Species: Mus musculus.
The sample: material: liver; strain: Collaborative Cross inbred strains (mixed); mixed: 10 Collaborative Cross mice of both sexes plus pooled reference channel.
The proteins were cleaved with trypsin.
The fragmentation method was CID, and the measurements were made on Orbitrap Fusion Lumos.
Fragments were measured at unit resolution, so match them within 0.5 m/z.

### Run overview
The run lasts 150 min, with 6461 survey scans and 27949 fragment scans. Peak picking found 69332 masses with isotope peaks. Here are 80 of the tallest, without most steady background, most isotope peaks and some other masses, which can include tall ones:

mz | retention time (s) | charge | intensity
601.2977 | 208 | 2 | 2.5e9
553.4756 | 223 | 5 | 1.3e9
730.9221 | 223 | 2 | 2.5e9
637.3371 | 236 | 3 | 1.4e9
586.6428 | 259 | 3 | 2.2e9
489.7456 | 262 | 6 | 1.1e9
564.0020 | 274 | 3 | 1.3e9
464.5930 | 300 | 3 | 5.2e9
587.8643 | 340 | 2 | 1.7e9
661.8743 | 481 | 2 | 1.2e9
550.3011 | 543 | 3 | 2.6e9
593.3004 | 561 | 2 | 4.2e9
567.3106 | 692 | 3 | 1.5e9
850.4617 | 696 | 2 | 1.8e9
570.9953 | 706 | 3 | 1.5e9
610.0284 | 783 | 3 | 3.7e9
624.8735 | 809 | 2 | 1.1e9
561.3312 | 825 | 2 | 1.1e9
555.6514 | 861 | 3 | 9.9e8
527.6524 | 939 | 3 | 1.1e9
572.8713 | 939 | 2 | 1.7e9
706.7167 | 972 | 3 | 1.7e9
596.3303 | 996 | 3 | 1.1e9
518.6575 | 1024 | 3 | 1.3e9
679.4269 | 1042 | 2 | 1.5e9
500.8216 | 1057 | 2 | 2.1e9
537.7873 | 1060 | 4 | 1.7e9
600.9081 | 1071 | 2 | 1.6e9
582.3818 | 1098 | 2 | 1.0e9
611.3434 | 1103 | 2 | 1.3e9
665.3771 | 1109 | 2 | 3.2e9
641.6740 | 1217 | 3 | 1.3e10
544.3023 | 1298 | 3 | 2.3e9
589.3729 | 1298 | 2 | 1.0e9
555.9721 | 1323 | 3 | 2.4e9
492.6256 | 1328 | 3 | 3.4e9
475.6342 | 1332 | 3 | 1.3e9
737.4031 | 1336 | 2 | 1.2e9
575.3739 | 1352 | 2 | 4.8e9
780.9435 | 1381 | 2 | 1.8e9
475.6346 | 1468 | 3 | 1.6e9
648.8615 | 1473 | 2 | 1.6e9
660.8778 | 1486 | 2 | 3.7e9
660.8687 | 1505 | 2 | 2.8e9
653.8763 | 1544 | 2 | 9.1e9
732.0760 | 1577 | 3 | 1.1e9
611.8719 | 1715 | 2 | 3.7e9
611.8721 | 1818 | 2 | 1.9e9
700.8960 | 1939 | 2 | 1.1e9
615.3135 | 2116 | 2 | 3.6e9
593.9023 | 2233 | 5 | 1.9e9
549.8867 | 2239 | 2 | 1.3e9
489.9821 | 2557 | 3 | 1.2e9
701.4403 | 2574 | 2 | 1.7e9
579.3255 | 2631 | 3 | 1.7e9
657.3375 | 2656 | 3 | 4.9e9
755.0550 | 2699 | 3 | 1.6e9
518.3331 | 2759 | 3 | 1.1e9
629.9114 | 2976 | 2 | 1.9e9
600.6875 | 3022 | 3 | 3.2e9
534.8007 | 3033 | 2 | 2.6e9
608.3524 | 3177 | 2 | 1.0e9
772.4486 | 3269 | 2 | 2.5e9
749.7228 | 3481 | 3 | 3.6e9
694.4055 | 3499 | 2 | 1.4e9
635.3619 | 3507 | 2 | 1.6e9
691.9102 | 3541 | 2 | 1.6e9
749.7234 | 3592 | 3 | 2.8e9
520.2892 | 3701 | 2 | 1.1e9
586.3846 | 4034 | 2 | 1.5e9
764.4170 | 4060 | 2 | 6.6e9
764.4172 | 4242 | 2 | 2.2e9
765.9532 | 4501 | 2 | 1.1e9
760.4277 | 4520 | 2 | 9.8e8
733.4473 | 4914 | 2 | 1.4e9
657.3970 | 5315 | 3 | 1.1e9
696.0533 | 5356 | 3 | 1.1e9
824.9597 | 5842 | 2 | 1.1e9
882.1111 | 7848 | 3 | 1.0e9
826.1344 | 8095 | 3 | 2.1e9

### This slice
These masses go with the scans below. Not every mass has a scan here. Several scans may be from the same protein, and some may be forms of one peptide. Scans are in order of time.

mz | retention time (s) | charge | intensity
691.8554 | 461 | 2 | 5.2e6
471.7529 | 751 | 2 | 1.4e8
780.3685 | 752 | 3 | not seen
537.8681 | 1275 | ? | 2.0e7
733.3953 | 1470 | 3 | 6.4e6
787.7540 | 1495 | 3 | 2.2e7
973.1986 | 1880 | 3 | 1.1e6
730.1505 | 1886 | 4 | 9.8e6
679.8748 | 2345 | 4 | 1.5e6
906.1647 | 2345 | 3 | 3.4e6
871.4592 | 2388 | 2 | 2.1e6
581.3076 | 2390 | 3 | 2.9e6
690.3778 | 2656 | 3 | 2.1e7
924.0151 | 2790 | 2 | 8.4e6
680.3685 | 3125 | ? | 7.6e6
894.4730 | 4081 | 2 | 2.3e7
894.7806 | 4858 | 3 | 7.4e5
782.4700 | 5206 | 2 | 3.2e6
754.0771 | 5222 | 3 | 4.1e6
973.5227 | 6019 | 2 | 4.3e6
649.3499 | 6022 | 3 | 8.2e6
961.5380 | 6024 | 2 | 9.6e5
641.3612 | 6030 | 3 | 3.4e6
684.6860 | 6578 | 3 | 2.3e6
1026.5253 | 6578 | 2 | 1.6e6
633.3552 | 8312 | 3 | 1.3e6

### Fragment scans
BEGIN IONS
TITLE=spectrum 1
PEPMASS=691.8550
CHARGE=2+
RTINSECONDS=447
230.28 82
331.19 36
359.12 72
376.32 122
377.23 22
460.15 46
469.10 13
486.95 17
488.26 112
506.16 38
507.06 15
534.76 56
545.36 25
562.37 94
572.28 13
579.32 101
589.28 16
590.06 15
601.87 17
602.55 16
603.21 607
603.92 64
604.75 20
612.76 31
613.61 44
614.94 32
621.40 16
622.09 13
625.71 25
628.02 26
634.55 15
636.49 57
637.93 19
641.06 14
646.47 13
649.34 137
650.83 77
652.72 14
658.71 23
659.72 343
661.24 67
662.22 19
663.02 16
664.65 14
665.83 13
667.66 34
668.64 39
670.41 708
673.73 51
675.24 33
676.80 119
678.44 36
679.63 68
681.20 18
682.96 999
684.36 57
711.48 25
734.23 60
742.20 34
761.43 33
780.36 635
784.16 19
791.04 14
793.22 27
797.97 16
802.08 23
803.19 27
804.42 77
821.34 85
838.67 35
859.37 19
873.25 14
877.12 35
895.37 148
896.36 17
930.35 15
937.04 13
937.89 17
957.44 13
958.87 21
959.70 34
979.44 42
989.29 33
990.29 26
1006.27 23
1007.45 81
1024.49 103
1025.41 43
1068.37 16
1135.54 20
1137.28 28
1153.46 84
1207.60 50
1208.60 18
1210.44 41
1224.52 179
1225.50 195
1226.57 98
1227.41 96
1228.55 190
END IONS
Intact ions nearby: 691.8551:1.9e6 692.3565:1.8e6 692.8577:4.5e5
Hits: {"[+229.1629]-EEDMSWK[+229.1629]": "99%"}
From: BRISC and BRCA1-A complex member 1 (Babam1, Q3UI43)
Peaks accounted for: precursor-H2O++ 682.96, y4 780.36, b3 603.21, y5 895.37, y3 649.34, y1 376.32, b2 488.26, y6 1024.49, y2 562.37, b5 821.34, b6 1007.45, b1 359.12, b4 734.23, y6 iso1 1025.41, a6 979.44, a1 331.19, y2-NH3 545.36, y1 iso1 377.23, y5 iso1 896.36

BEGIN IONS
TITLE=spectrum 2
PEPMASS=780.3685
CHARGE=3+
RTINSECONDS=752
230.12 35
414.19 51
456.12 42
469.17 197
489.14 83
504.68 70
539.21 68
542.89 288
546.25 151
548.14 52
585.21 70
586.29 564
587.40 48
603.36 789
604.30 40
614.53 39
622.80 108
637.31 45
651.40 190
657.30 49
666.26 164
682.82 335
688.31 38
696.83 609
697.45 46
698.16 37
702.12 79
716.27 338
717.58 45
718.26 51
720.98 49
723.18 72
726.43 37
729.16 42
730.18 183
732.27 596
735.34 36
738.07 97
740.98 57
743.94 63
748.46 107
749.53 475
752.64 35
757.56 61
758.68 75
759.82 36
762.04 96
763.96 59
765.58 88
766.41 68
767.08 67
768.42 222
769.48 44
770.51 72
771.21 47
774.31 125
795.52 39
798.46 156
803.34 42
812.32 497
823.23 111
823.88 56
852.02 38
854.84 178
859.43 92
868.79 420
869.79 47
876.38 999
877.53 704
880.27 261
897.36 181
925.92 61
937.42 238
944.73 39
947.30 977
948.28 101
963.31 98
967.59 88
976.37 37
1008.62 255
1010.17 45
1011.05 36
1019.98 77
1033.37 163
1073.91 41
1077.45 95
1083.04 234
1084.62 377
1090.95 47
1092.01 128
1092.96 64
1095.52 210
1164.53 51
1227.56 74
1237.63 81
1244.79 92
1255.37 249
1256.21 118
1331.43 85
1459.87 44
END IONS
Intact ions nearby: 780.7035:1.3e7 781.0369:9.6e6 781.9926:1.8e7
Hits: {"[+229.1629]-ALGDYMGASC[+57.0215]HAC[+57.0215]IGGTNVR": "99%"}
From: Eukaryotic initiation factor 4A-I (Eif4a1, P60843)
Peaks accounted for: y8 876.38, y9 947.30, y6 603.36, b11++ 696.83, b12++ 732.27, b4 586.29, b13++ 812.32, b5 749.53, b14++ 868.79, y10 1084.62, y7 716.27, y10++ 542.89, b6 880.27, b8 1008.62, b10 1255.37, b7 937.42, b19++ 1083.04, b9 1095.52, y14++ 730.18, b15++ 897.36, y12++ 666.26, b18++ 1033.37, y5 546.25, precursor-H2O+++ 774.31, b10 iso1 1256.21, y11++ 622.80, y9 iso1 948.28, y18++ 963.31, b9-H2O 1077.45, y8-NH3 859.43, b17-H2O++ 967.59, y12 1331.43, y4 489.14, y19++ 1019.98, b2 414.19, b4 iso1 587.40, y6 iso1 604.30, b17++ 976.37

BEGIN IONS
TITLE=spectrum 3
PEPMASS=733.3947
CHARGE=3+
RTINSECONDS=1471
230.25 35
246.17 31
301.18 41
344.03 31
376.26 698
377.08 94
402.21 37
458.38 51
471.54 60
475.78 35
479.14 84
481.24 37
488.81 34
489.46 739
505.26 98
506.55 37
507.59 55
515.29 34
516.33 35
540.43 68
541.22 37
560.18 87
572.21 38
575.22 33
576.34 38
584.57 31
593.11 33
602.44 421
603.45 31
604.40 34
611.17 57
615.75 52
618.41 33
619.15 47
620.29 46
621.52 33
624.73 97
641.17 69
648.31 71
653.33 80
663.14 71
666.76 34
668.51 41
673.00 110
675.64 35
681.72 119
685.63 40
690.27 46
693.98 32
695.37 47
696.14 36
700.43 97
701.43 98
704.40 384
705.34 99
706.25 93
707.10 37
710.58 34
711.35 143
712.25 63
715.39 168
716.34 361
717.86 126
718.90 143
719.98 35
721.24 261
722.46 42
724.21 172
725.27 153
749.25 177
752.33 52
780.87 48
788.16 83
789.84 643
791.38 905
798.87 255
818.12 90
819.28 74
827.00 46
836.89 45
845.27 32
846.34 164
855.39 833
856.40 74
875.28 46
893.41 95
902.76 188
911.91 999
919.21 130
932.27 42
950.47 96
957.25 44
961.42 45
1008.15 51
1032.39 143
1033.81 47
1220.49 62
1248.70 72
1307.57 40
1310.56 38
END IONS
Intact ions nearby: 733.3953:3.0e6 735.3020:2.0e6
Hits: {"[+229.1629]-ATSSSQPSGSEGGSFLLK[+229.1629]": "99%"}
From: Zinc finger protein 385B (Znf385b, Q8BXJ8)
Peaks accounted for: b17++ 911.91, b6 791.38, y15++ or b16++ 855.39, y2 489.46, y1 376.26, b15-H2O++ 789.84, y3 602.44, y12++ 704.40, b14-H2O++ 716.34, b15++ 798.87, y4 749.25, b16-H2O++ or y15-H2O++ 846.34, b9 1032.39, b13++ 681.72, b13-H2O++ 673.00, b11++ 624.73, y7 950.47, y6 893.41, y1 iso1 377.08, b10++ 560.18, b12++ 653.33, b11 1248.70, b1 301.18, y11 1310.56, b4 576.34, b2 402.21, y3 iso1 603.45

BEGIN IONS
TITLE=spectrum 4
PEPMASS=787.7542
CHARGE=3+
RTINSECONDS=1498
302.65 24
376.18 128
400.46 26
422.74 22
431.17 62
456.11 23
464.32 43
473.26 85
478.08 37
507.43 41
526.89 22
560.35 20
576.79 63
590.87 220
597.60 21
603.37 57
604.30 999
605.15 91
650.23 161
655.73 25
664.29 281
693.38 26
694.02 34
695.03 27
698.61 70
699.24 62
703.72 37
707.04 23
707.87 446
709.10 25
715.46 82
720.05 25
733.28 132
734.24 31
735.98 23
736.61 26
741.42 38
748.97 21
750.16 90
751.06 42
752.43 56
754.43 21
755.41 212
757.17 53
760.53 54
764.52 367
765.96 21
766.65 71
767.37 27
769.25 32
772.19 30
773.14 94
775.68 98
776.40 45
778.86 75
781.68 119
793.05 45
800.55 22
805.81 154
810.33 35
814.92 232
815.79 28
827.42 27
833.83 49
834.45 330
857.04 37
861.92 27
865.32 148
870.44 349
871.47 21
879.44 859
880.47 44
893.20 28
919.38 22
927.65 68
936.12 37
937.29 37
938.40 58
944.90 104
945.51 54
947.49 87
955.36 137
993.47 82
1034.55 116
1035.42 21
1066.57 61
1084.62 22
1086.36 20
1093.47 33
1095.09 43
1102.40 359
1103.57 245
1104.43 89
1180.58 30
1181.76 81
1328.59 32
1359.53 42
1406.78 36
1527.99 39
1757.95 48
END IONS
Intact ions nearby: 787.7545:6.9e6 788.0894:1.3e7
Hits: {"[+229.1629]-SRPPC[+57.0215]QPQFSLTEPMK[+229.1629]": "99%"}
From: BRISC and BRCA1-A complex member 1 (Babam1, Q3UI43)
Peaks accounted for: y3 604.30, b13++ 879.44, b10++ 707.87, b11++ 764.52, b13-H2O++ 870.44, y5 834.45, b9++ 664.29, b12++ 814.92, b8++ 590.87, b11-H2O++ 755.41, b4-NH3 650.23, b12-H2O++ 805.81, b6 955.36, y4 733.28, y1 376.18, precursor-H2O+++ 781.68, y7 1034.55, y14++ 944.90, y3 iso1 605.15, y6 947.49, b2 473.26, b15++ 993.47, y4-H2O 715.46, y8 1181.76, b6-NH3 938.40, b13 1757.95, y2 507.43, y10++ 703.72, y10 1406.78, b5-NH3 810.33, y4 iso1 734.24, b8 1180.58, b5 827.42

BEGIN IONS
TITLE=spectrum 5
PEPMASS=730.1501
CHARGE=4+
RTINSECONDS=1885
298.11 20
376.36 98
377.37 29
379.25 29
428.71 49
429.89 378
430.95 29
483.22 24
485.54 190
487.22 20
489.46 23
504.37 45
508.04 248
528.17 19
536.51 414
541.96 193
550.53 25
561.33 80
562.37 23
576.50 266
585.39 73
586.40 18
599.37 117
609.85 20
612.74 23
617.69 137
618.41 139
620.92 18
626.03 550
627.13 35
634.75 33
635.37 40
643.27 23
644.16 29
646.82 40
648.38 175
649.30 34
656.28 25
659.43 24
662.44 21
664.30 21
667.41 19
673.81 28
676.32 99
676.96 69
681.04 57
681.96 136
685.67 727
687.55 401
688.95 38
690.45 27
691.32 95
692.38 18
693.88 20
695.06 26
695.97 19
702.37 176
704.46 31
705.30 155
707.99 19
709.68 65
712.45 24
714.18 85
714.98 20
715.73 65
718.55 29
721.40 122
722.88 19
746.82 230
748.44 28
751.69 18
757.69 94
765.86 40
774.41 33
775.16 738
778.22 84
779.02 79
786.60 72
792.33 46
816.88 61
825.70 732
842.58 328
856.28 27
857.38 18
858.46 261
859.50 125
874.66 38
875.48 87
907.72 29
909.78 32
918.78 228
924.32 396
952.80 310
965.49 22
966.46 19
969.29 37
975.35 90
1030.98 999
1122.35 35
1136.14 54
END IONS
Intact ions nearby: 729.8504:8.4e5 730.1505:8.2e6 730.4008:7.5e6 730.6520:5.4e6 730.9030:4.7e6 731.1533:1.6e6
Hits: {"[+229.1629]-HSSTDVLLSVTGEQYGRPISGQK[+229.1629]": "99%"}
From: Stromal cell-derived factor 2 (Sdf2, Q9DCT5)
Peaks accounted for: b17++ 1030.98, y12++ 775.16, y13++ 825.70, b11++ 685.67, y8++ 536.51, b17+++ 687.55, b15++ 924.32, y6++ 429.89, b14++ 842.58, b16++ 952.80, y6 858.46, y7++ 508.04, y11++ 746.82, y15++ 918.78, b8++ 541.96, b7++ 485.54, y4 648.38, y6 iso1 859.50, y18+++ 721.40, b11-H2O++ 676.32, y1 376.36, b19+++ 757.69, y16++ 975.35, y14++ 875.48, b12++ 714.18, b13++ 778.22, y3 561.33, y2 504.37, y4 iso1 649.30, y1 iso1 377.37, y3 iso1 562.37

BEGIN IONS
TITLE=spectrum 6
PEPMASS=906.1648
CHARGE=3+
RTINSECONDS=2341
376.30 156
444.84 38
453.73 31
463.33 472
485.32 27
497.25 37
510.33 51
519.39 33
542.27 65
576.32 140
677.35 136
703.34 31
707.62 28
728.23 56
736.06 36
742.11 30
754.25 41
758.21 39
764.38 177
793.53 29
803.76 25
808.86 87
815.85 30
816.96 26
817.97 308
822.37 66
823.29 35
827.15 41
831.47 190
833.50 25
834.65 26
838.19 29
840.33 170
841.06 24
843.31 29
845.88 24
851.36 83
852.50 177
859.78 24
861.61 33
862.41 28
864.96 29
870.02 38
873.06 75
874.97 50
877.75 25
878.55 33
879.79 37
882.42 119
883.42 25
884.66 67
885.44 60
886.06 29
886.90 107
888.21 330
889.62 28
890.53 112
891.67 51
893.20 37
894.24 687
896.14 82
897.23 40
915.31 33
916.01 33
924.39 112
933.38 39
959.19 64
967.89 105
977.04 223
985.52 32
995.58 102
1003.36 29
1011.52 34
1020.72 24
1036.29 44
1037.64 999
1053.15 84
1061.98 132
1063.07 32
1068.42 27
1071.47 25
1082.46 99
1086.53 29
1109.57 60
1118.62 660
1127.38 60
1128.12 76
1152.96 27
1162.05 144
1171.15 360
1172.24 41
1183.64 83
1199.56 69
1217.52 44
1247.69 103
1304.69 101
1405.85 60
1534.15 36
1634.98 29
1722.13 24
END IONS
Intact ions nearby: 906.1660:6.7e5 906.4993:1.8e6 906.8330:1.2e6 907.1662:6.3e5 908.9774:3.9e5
Hits: {"[+229.1629]-GPTGPPSTLPLGTQTSSGSSTLSK[+229.1629]": "99%"}
From: Arf-GAP with SH3 domain, ANK repeat and PH domain-containing protein 1 (Asap1, Q9QWY8)
Peaks accounted for: b9 1037.64, b22-H2O++ 1118.62, y2 463.33, b23++ 1171.15, y16-H2O++ 888.21, b15++ 817.97, b19++ 977.04, y15-H2O++ 831.47, y5 764.38, b16-H2O++ 852.50, y15++ 840.33, y1 376.30, b23-H2O++ 1162.05, y3 576.32, y4 677.35, b21-H2O++ 1061.98, y7-H2O 890.53, b8 924.39, b19-H2O++ 967.89, b11 1247.69, y8 995.58, b12 1304.69, y9 1082.46, b15-H2O++ 808.86, y10 1183.64, y6 851.36, b17-H2O++ 896.14, b4 542.27, b13 1405.85, y7-H2O iso1 891.67, b16++ 861.61, b15 1634.98, b3 485.32, y6-H2O 833.50

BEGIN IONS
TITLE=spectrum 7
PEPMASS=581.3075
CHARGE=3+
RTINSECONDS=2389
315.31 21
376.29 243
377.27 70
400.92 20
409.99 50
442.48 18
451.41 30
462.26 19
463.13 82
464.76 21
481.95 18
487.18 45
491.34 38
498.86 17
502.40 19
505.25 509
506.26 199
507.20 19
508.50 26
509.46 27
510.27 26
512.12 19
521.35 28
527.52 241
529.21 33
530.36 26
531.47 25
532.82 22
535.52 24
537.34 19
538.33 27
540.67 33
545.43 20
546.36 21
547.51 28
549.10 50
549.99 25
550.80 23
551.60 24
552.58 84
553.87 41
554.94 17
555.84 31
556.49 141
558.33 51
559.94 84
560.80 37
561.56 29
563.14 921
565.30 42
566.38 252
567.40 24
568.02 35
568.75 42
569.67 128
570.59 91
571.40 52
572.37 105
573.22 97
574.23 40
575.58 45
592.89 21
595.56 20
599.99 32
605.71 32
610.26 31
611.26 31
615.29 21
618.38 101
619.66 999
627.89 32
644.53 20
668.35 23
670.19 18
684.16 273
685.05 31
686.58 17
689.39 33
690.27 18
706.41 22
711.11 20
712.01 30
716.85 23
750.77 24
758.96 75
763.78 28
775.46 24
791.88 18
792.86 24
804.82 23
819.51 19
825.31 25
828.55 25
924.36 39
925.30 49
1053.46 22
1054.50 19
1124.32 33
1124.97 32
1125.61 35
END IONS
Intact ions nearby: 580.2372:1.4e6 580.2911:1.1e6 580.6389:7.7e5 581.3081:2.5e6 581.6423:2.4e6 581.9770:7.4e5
Hits: {"[+229.1629]-MYDDAVEAIEK[+229.1629]": "99%"}
From: Mannosyl-oligosaccharide 1,2-alpha-mannosidase IB (Man1a2, P39098)
Peaks accounted for: b9++ 619.66, b8++ 563.14, y2 505.25, b10++ 684.16, y1 376.29, b7++ 527.52, y3 618.38, y8++ 552.58, b6++ 463.13, y1 iso1 377.27, b6 924.36, y4 689.39, b5 825.31, b7 1053.46, y4 iso1 690.27

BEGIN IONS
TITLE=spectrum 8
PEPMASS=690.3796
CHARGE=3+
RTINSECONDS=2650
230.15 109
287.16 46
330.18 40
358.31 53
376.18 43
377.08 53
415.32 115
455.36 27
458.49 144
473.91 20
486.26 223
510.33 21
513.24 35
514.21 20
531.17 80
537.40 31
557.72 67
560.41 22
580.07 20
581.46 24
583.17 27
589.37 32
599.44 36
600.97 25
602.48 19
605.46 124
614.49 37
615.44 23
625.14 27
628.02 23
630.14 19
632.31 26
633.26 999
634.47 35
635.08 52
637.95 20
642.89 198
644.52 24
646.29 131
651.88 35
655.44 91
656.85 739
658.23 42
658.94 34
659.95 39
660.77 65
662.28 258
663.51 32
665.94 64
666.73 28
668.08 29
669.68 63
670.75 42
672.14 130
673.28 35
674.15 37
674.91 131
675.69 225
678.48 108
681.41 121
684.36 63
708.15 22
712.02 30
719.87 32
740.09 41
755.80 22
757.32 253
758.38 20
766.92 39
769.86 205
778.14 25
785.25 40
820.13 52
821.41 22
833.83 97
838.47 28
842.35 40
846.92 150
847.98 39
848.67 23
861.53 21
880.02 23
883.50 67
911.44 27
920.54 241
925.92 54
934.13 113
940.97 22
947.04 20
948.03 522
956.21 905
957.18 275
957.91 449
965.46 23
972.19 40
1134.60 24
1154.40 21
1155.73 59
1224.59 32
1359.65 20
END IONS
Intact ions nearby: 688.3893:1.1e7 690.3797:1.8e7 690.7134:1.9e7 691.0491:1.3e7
Hits: {"[+229.1629]-FC[+57.0215]FTGLK[+229.1629]PEQVER": "99%"}
From: Aspartate aminotransferase, mitochondrial (Got2, P05202)
Peaks accounted for: b7++ 656.85, b12++ 948.03, y6 757.32, b9++ 769.86, y9++ 642.89, y12++ 846.92, y8-H2O++ 605.46, b10++ 833.83, y4 531.17, b11++ 883.50, b5 842.35, b4 785.25, y11++ 766.92, y8++ 614.49, y4-H2O 513.24, b2 537.40, y6 iso1 758.38

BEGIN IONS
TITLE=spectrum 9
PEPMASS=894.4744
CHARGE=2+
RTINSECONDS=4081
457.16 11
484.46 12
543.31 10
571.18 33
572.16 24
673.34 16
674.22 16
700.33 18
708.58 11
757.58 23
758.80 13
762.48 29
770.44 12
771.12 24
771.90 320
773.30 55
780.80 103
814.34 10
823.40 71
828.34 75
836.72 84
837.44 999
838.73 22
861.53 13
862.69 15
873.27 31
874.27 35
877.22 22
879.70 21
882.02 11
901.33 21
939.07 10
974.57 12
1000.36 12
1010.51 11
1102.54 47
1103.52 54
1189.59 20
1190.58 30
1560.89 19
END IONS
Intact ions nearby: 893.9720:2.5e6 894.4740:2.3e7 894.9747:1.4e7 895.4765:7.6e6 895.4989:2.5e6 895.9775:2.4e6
Hits: {"[+229.1629]-SIGWVTTQSPESGIP": "90%"}
From: Isoform 1 of Glycerol kinase (Gk, Q64516-1) (or a close relative)
Peaks accounted for: b8 1102.54, b6 873.27, b9 1189.59

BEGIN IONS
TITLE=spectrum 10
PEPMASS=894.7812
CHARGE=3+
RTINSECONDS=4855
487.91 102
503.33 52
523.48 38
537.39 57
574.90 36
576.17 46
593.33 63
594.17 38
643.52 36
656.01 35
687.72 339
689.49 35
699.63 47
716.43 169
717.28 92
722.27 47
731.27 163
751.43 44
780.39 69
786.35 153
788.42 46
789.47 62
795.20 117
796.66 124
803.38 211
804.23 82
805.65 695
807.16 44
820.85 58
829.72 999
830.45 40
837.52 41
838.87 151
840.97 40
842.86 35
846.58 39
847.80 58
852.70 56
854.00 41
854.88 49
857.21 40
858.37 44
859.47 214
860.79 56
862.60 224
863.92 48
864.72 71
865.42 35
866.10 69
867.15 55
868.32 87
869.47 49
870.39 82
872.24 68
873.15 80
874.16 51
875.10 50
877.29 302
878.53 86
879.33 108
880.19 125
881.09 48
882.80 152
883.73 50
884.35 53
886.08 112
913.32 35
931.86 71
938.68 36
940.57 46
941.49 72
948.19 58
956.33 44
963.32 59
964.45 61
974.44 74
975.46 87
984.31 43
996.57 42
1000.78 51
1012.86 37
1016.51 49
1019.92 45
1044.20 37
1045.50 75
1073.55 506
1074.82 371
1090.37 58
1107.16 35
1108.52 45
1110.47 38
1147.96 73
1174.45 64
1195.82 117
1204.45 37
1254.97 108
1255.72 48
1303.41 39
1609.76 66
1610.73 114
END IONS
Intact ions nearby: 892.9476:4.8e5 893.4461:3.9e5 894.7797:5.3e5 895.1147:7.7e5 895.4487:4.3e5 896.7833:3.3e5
Hits: {"[+229.1629]-LSYPLGGGVPFEEGSC[+57.0215]SPETLTR": "90%"}
From: WD repeat-containing protein 81 (Wdr81, Q5ND34)
Peaks accounted for: y14++ 805.65, b9 1073.55, y7 or b5 803.38, y6 716.43, y7-NH3 786.35, y14-H2O++ or y14-NH3++ 796.66, b22++ 1254.97, b8++ 487.91, y6 iso1 717.28, b17-H2O++ or b17-NH3++ 975.46, b8 974.44, y14 1609.76, b3 593.33, y8 963.32, y15++ 854.88

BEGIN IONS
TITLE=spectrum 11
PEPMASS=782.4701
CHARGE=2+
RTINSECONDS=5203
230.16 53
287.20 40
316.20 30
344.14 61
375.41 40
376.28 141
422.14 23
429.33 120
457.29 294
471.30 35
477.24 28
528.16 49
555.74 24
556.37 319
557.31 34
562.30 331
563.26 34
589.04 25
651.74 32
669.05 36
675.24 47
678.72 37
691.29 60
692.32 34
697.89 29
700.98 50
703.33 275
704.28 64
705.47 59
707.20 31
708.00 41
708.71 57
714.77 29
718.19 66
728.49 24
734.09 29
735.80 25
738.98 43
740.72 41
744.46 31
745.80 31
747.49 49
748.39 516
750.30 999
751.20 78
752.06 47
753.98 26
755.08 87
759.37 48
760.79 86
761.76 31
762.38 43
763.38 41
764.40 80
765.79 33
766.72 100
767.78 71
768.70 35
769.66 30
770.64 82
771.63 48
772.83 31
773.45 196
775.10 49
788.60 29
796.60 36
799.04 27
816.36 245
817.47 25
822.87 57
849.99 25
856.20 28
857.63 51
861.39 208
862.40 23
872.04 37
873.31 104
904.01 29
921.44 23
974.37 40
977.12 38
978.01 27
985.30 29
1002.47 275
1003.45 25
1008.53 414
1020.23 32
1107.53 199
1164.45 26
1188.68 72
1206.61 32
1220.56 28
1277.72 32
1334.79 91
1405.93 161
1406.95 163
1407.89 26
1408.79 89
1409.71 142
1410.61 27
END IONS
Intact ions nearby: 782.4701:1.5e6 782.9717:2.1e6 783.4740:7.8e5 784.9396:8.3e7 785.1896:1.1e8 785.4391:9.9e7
Hits: {"[+229.1629]-GGLVFIGEWK[+229.1629]": "99%"}
From: Mannosyl-oligosaccharide 1,2-alpha-mannosidase IB (Man1a2, P39098)
Peaks accounted for: y4 748.39, y6 1008.53, y2 562.30, b4 556.37, b3 457.29, b8 1002.47, b5 703.33, b6 816.36, y5 861.39, y7 1107.53, precursor-H2O++ 773.45, y1 376.28, a3 429.33, b9 1188.68, b5 iso1 704.28, b2 344.14, y3 691.29, b1 287.20, y2 iso1 563.26, b4 iso1 557.31, y3 iso1 692.32, y9 1277.72, a2 316.20, y8 1220.56, b8 iso1 1003.45, b6 iso1 817.47, y5 iso1 862.40

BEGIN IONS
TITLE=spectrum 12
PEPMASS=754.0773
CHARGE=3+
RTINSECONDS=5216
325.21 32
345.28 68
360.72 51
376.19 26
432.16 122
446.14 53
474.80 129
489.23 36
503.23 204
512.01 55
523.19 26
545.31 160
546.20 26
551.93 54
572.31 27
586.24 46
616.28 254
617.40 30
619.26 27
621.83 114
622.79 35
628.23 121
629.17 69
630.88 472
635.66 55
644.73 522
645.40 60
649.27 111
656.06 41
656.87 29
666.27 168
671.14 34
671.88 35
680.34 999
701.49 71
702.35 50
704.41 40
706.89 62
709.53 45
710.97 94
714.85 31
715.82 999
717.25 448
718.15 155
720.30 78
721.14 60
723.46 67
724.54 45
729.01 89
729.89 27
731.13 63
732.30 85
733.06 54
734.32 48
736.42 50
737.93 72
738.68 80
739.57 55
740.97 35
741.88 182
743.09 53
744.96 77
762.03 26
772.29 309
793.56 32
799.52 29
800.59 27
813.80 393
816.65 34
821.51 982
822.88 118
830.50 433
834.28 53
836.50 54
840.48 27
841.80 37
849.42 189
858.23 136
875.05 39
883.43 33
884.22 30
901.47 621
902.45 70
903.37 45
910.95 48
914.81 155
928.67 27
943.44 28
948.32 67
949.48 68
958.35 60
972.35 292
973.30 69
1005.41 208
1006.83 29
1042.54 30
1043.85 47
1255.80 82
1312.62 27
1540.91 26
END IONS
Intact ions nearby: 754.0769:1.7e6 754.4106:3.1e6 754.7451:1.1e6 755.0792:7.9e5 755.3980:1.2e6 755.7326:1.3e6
Hits: {"[+229.1629]-PGQHAGGGGGPWAALTALSGLR": "99%"}
From: RUS family member 1 (Rusf1, A0A0R4J0B5)
Peaks accounted for: b14++ 715.82, b13++ 680.34, y9 901.47, b12++ 644.73, y7 717.25, y8 830.50, b16-H2O++ 813.80, b15++ 772.29, y10 972.35, y6 616.28, b10 1005.41, b10++ 503.23, b17-H2O++ 849.42, y5 545.31, y7 iso1 718.15, b18++ 914.81, b17++ 858.23, b9++ 474.80, y4 432.16, y12++ 628.23, b16++ 822.88, b4 649.27, y12 1255.80, b5 720.30, y9 iso1 902.45, y10 iso1 973.30, y3 345.28, b9 948.32, b7 834.28, b8++ 446.14, y19++ 875.05, y9-H2O 883.43, y6 iso1 617.40, y13 1312.62, y5 iso1 546.20

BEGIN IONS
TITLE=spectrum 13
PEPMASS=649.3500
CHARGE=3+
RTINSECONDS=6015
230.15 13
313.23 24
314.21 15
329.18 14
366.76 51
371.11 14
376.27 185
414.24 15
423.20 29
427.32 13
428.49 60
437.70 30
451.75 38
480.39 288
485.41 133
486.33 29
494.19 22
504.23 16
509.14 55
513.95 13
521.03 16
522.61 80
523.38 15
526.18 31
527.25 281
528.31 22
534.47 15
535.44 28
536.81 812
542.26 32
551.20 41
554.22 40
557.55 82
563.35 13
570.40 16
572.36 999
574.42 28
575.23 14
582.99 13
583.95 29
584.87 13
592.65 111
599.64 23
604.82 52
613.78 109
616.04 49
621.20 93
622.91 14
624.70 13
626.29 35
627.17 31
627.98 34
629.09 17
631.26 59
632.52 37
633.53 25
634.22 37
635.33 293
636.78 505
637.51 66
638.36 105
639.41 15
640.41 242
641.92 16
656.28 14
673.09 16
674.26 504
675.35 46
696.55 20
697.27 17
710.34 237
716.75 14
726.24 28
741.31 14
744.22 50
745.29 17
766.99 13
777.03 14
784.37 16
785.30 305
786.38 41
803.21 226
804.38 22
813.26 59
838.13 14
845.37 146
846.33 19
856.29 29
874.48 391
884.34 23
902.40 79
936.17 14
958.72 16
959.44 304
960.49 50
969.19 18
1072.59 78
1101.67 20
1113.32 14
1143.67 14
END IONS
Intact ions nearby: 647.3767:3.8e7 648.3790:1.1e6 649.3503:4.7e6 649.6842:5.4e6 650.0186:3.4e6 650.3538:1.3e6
Hits: {"[+229.1629]-EYLPIGGLAEFC[+47.9847]K[+229.1629]": "90%"}
From: Aspartate aminotransferase, mitochondrial (Got2, P05202)
Peaks accounted for: b9++ 572.36, b8++ 536.81, b10++ 636.78, y3 674.26, y5 874.48, b7 959.44, b3 635.33, b7++ 480.39, y2 527.25, b11++ 710.34, y4 803.21, y1 376.27, b5 845.37, y6-H2O++ 485.41, y7++ 522.61, b6 902.40, b8 1072.59, b7 iso1 960.49, y3 iso1 675.35, y8++ 551.20, b6++ 451.75, y5++ 437.70, y5-H2O 856.29, y2 iso1 528.31, y4 iso1 804.38, y8 1101.67, b5 iso1 846.33

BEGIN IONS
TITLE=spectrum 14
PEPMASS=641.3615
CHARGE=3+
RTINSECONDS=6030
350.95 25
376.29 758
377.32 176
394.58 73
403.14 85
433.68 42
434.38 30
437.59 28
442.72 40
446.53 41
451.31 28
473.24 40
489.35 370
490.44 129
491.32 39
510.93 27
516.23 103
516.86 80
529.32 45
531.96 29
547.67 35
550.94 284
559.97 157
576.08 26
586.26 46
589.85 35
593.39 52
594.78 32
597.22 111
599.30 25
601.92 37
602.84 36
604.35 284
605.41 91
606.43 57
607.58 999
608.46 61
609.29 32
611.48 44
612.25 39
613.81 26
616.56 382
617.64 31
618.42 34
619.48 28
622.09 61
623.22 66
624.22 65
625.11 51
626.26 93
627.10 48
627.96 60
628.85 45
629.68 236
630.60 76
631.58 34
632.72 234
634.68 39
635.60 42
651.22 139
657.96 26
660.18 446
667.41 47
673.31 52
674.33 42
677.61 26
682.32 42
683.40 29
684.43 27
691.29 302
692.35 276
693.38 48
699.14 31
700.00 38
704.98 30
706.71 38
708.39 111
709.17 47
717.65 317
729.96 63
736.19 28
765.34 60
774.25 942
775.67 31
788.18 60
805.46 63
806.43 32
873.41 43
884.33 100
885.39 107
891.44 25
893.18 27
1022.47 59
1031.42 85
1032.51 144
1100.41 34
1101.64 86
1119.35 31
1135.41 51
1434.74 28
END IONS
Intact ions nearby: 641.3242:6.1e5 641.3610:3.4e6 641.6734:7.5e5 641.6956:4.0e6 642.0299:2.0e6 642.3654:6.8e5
Hits: {"[+229.1629]-YYQSLFSLSDLK[+229.1629]": "99%"}
From: Ribosomal oxygenase 2 (Riox2, Q8CD15)
Peaks accounted for: b8-H2O++ 607.58, b11++ 774.25, y1 376.29, b9++ 660.18, b8++ 616.56, y2 489.35, b10++ 717.65, y4 691.29, b7-H2O++ 550.94, y3 604.35, y1 iso1 377.32, b7++ 559.97, y2 iso1 490.44, b10-H2O++ 708.39, b6++ 516.23, b5 884.33, y3 iso1 605.41, b6 1031.42, y6 891.44

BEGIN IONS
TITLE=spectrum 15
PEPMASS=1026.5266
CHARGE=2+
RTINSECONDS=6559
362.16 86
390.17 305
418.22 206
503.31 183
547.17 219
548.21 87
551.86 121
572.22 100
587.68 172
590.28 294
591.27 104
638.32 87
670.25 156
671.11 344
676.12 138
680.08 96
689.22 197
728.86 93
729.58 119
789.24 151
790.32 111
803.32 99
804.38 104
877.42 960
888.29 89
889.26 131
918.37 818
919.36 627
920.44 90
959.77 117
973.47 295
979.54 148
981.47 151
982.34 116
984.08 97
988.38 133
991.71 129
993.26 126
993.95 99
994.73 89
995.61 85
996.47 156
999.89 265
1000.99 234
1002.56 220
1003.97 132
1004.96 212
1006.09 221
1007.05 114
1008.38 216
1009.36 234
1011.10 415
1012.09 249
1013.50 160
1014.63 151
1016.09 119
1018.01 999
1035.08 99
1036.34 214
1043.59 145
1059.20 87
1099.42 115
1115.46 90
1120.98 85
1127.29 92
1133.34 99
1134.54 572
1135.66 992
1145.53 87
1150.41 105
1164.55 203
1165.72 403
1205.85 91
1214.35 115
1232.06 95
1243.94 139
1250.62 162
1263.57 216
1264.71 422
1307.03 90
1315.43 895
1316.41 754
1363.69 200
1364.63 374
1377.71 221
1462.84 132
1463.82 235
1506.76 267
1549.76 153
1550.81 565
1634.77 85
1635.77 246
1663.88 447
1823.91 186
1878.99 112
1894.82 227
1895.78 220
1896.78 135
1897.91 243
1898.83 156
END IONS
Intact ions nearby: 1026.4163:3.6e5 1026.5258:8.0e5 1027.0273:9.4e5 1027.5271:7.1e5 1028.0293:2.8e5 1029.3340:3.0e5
Hits: {"[+229.1629]-C[+57.0215]LSVNDVFVIEEWGR": "99%"}
From: Peroxiredoxin-5, mitochondrial (Prdx5, P99029)
Peaks accounted for: b6 918.37, y9 1134.54, b1 390.17, b3 590.28, y4 547.17, b9 1263.57, y3 418.22, b8 1164.55, y11 1363.69, b4 689.22, b2 503.31, y13 1549.76, y6 789.24, y5 676.12, y12 1462.84, b3 iso1 591.27, b3-H2O 572.22, b5 803.32, y7 888.29, y4 iso1 548.21, a1 362.16, b12 1634.77

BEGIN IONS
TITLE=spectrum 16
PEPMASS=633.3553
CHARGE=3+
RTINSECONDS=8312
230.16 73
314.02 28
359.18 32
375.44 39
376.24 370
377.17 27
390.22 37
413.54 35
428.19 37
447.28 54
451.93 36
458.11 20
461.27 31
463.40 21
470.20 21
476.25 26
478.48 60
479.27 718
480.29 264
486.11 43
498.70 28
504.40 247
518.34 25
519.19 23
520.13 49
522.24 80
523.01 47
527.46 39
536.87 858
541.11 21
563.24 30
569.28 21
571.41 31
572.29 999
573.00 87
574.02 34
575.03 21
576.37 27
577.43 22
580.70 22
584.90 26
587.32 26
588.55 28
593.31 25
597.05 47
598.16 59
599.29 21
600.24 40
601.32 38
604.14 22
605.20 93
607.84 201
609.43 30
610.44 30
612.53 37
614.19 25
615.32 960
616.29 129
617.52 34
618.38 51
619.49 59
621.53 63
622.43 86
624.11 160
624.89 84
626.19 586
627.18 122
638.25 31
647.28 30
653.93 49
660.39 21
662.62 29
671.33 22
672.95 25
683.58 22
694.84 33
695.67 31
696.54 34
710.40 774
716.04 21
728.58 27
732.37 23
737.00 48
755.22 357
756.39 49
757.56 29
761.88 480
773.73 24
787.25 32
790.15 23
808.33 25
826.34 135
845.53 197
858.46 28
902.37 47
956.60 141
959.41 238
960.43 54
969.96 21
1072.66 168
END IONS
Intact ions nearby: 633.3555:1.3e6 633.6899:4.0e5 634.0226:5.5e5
Against scan 13, the neutral mass is about 47.98 Da lighter. Recurring here: that scan's b5, b7, b8, b8++, b9++, b11++ and y1. Shifted by that mass: scan 13's y2 to 479.27, y3 to 626.19, y4 to 755.22, y5 to 826.34.
Hits: {"[+229.1629]-EYLPIGGLAEFCK[+229.1629]": "99%"}
From: Aspartate aminotransferase, mitochondrial (Got2, P05202)
Peaks accounted for: b9++ 572.29, b8++ 536.87, b11++ 710.40, y2 479.27, y3 626.19, b12++ 761.88, y1 376.24, y4 755.22, b7 959.41, b5 845.53, b8 1072.66, y5 826.34, y3 iso1 627.18, b2 522.24, b7 iso1 960.43, y4 iso1 756.39, y1 iso1 377.17, b4 732.37

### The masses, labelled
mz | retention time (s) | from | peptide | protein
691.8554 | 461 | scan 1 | [+229.1629]-EEDMSWK[+229.1629] | Babam1
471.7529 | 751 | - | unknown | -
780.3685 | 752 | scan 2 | [+229.1629]-ALGDYMGASC[+57.0215]HAC[+57.0215]IGGTNVR | Eif4a1
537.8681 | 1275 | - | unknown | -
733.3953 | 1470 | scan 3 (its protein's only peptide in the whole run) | [+229.1629]-ATSSSQPSGSEGGSFLLK[+229.1629] | Znf385b (rests on one peptide)
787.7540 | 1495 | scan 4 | [+229.1629]-SRPPC[+57.0215]QPQFSLTEPMK[+229.1629] | Babam1
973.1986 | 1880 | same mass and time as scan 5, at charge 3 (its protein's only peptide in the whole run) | [+229.1629]-HSSTDVLLSVTGEQYGRPISGQK[+229.1629] | Sdf2 (rests on one peptide)
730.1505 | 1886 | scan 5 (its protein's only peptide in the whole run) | [+229.1629]-HSSTDVLLSVTGEQYGRPISGQK[+229.1629] | Sdf2 (rests on one peptide)
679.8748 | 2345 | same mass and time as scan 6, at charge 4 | [+229.1629]-GPTGPPSTLPLGTQTSSGSSTLSK[+229.1629] | Asap1
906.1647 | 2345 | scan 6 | [+229.1629]-GPTGPPSTLPLGTQTSSGSSTLSK[+229.1629] | Asap1
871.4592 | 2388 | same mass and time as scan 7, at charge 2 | [+229.1629]-MYDDAVEAIEK[+229.1629] | Man1a2
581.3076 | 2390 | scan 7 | [+229.1629]-MYDDAVEAIEK[+229.1629] | Man1a2
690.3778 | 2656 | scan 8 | [+229.1629]-FC[+57.0215]FTGLK[+229.1629]PEQVER | Got2
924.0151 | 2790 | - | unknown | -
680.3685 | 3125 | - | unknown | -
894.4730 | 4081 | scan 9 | [+229.1629]-SIGWVTTQSPESGIP | Isoform 1 of Glycerol kinase (Q64516-1) (or a close relative)
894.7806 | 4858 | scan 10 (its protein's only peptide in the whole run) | [+229.1629]-LSYPLGGGVPFEEGSC[+57.0215]SPETLTR | Wdr81 (rests on one peptide)
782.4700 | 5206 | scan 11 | [+229.1629]-GGLVFIGEWK[+229.1629] | Man1a2
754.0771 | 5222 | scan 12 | [+229.1629]-PGQHAGGGGGPWAALTALSGLR | Rusf1
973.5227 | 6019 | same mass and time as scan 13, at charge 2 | [+229.1629]-EYLPIGGLAEFC[+47.9847]K[+229.1629] | Got2
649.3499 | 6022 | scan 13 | [+229.1629]-EYLPIGGLAEFC[+47.9847]K[+229.1629] | Got2
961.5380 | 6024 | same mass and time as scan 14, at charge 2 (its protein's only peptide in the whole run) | [+229.1629]-YYQSLFSLSDLK[+229.1629] | Riox2 (rests on one peptide)
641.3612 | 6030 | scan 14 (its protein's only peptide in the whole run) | [+229.1629]-YYQSLFSLSDLK[+229.1629] | Riox2 (rests on one peptide)
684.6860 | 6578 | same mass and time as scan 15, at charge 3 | [+229.1629]-C[+57.0215]LSVNDVFVIEEWGR | Prdx5
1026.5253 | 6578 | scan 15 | [+229.1629]-C[+57.0215]LSVNDVFVIEEWGR | Prdx5
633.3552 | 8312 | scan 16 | [+229.1629]-EYLPIGGLAEFCK[+229.1629] | Got2

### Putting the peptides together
- Scans 1 and 4: 2 peptides of BRISC and BRCA1-A complex member 1 (Babam1, Q3UI43). These scans cover residues 222-237 and 260-266 of its 333 residues.
- Scans 7 and 11: 2 peptides of Mannosyl-oligosaccharide 1,2-alpha-mannosidase IB (Man1a2, P39098). These scans cover residues 422-432 and 440-449 of its 641 residues.
- Scans 8, 13 and 16: 2 peptides of Aspartate aminotransferase, mitochondrial (Got2, P05202). These scans cover residues 95-107 and 381-393 of its 430 residues.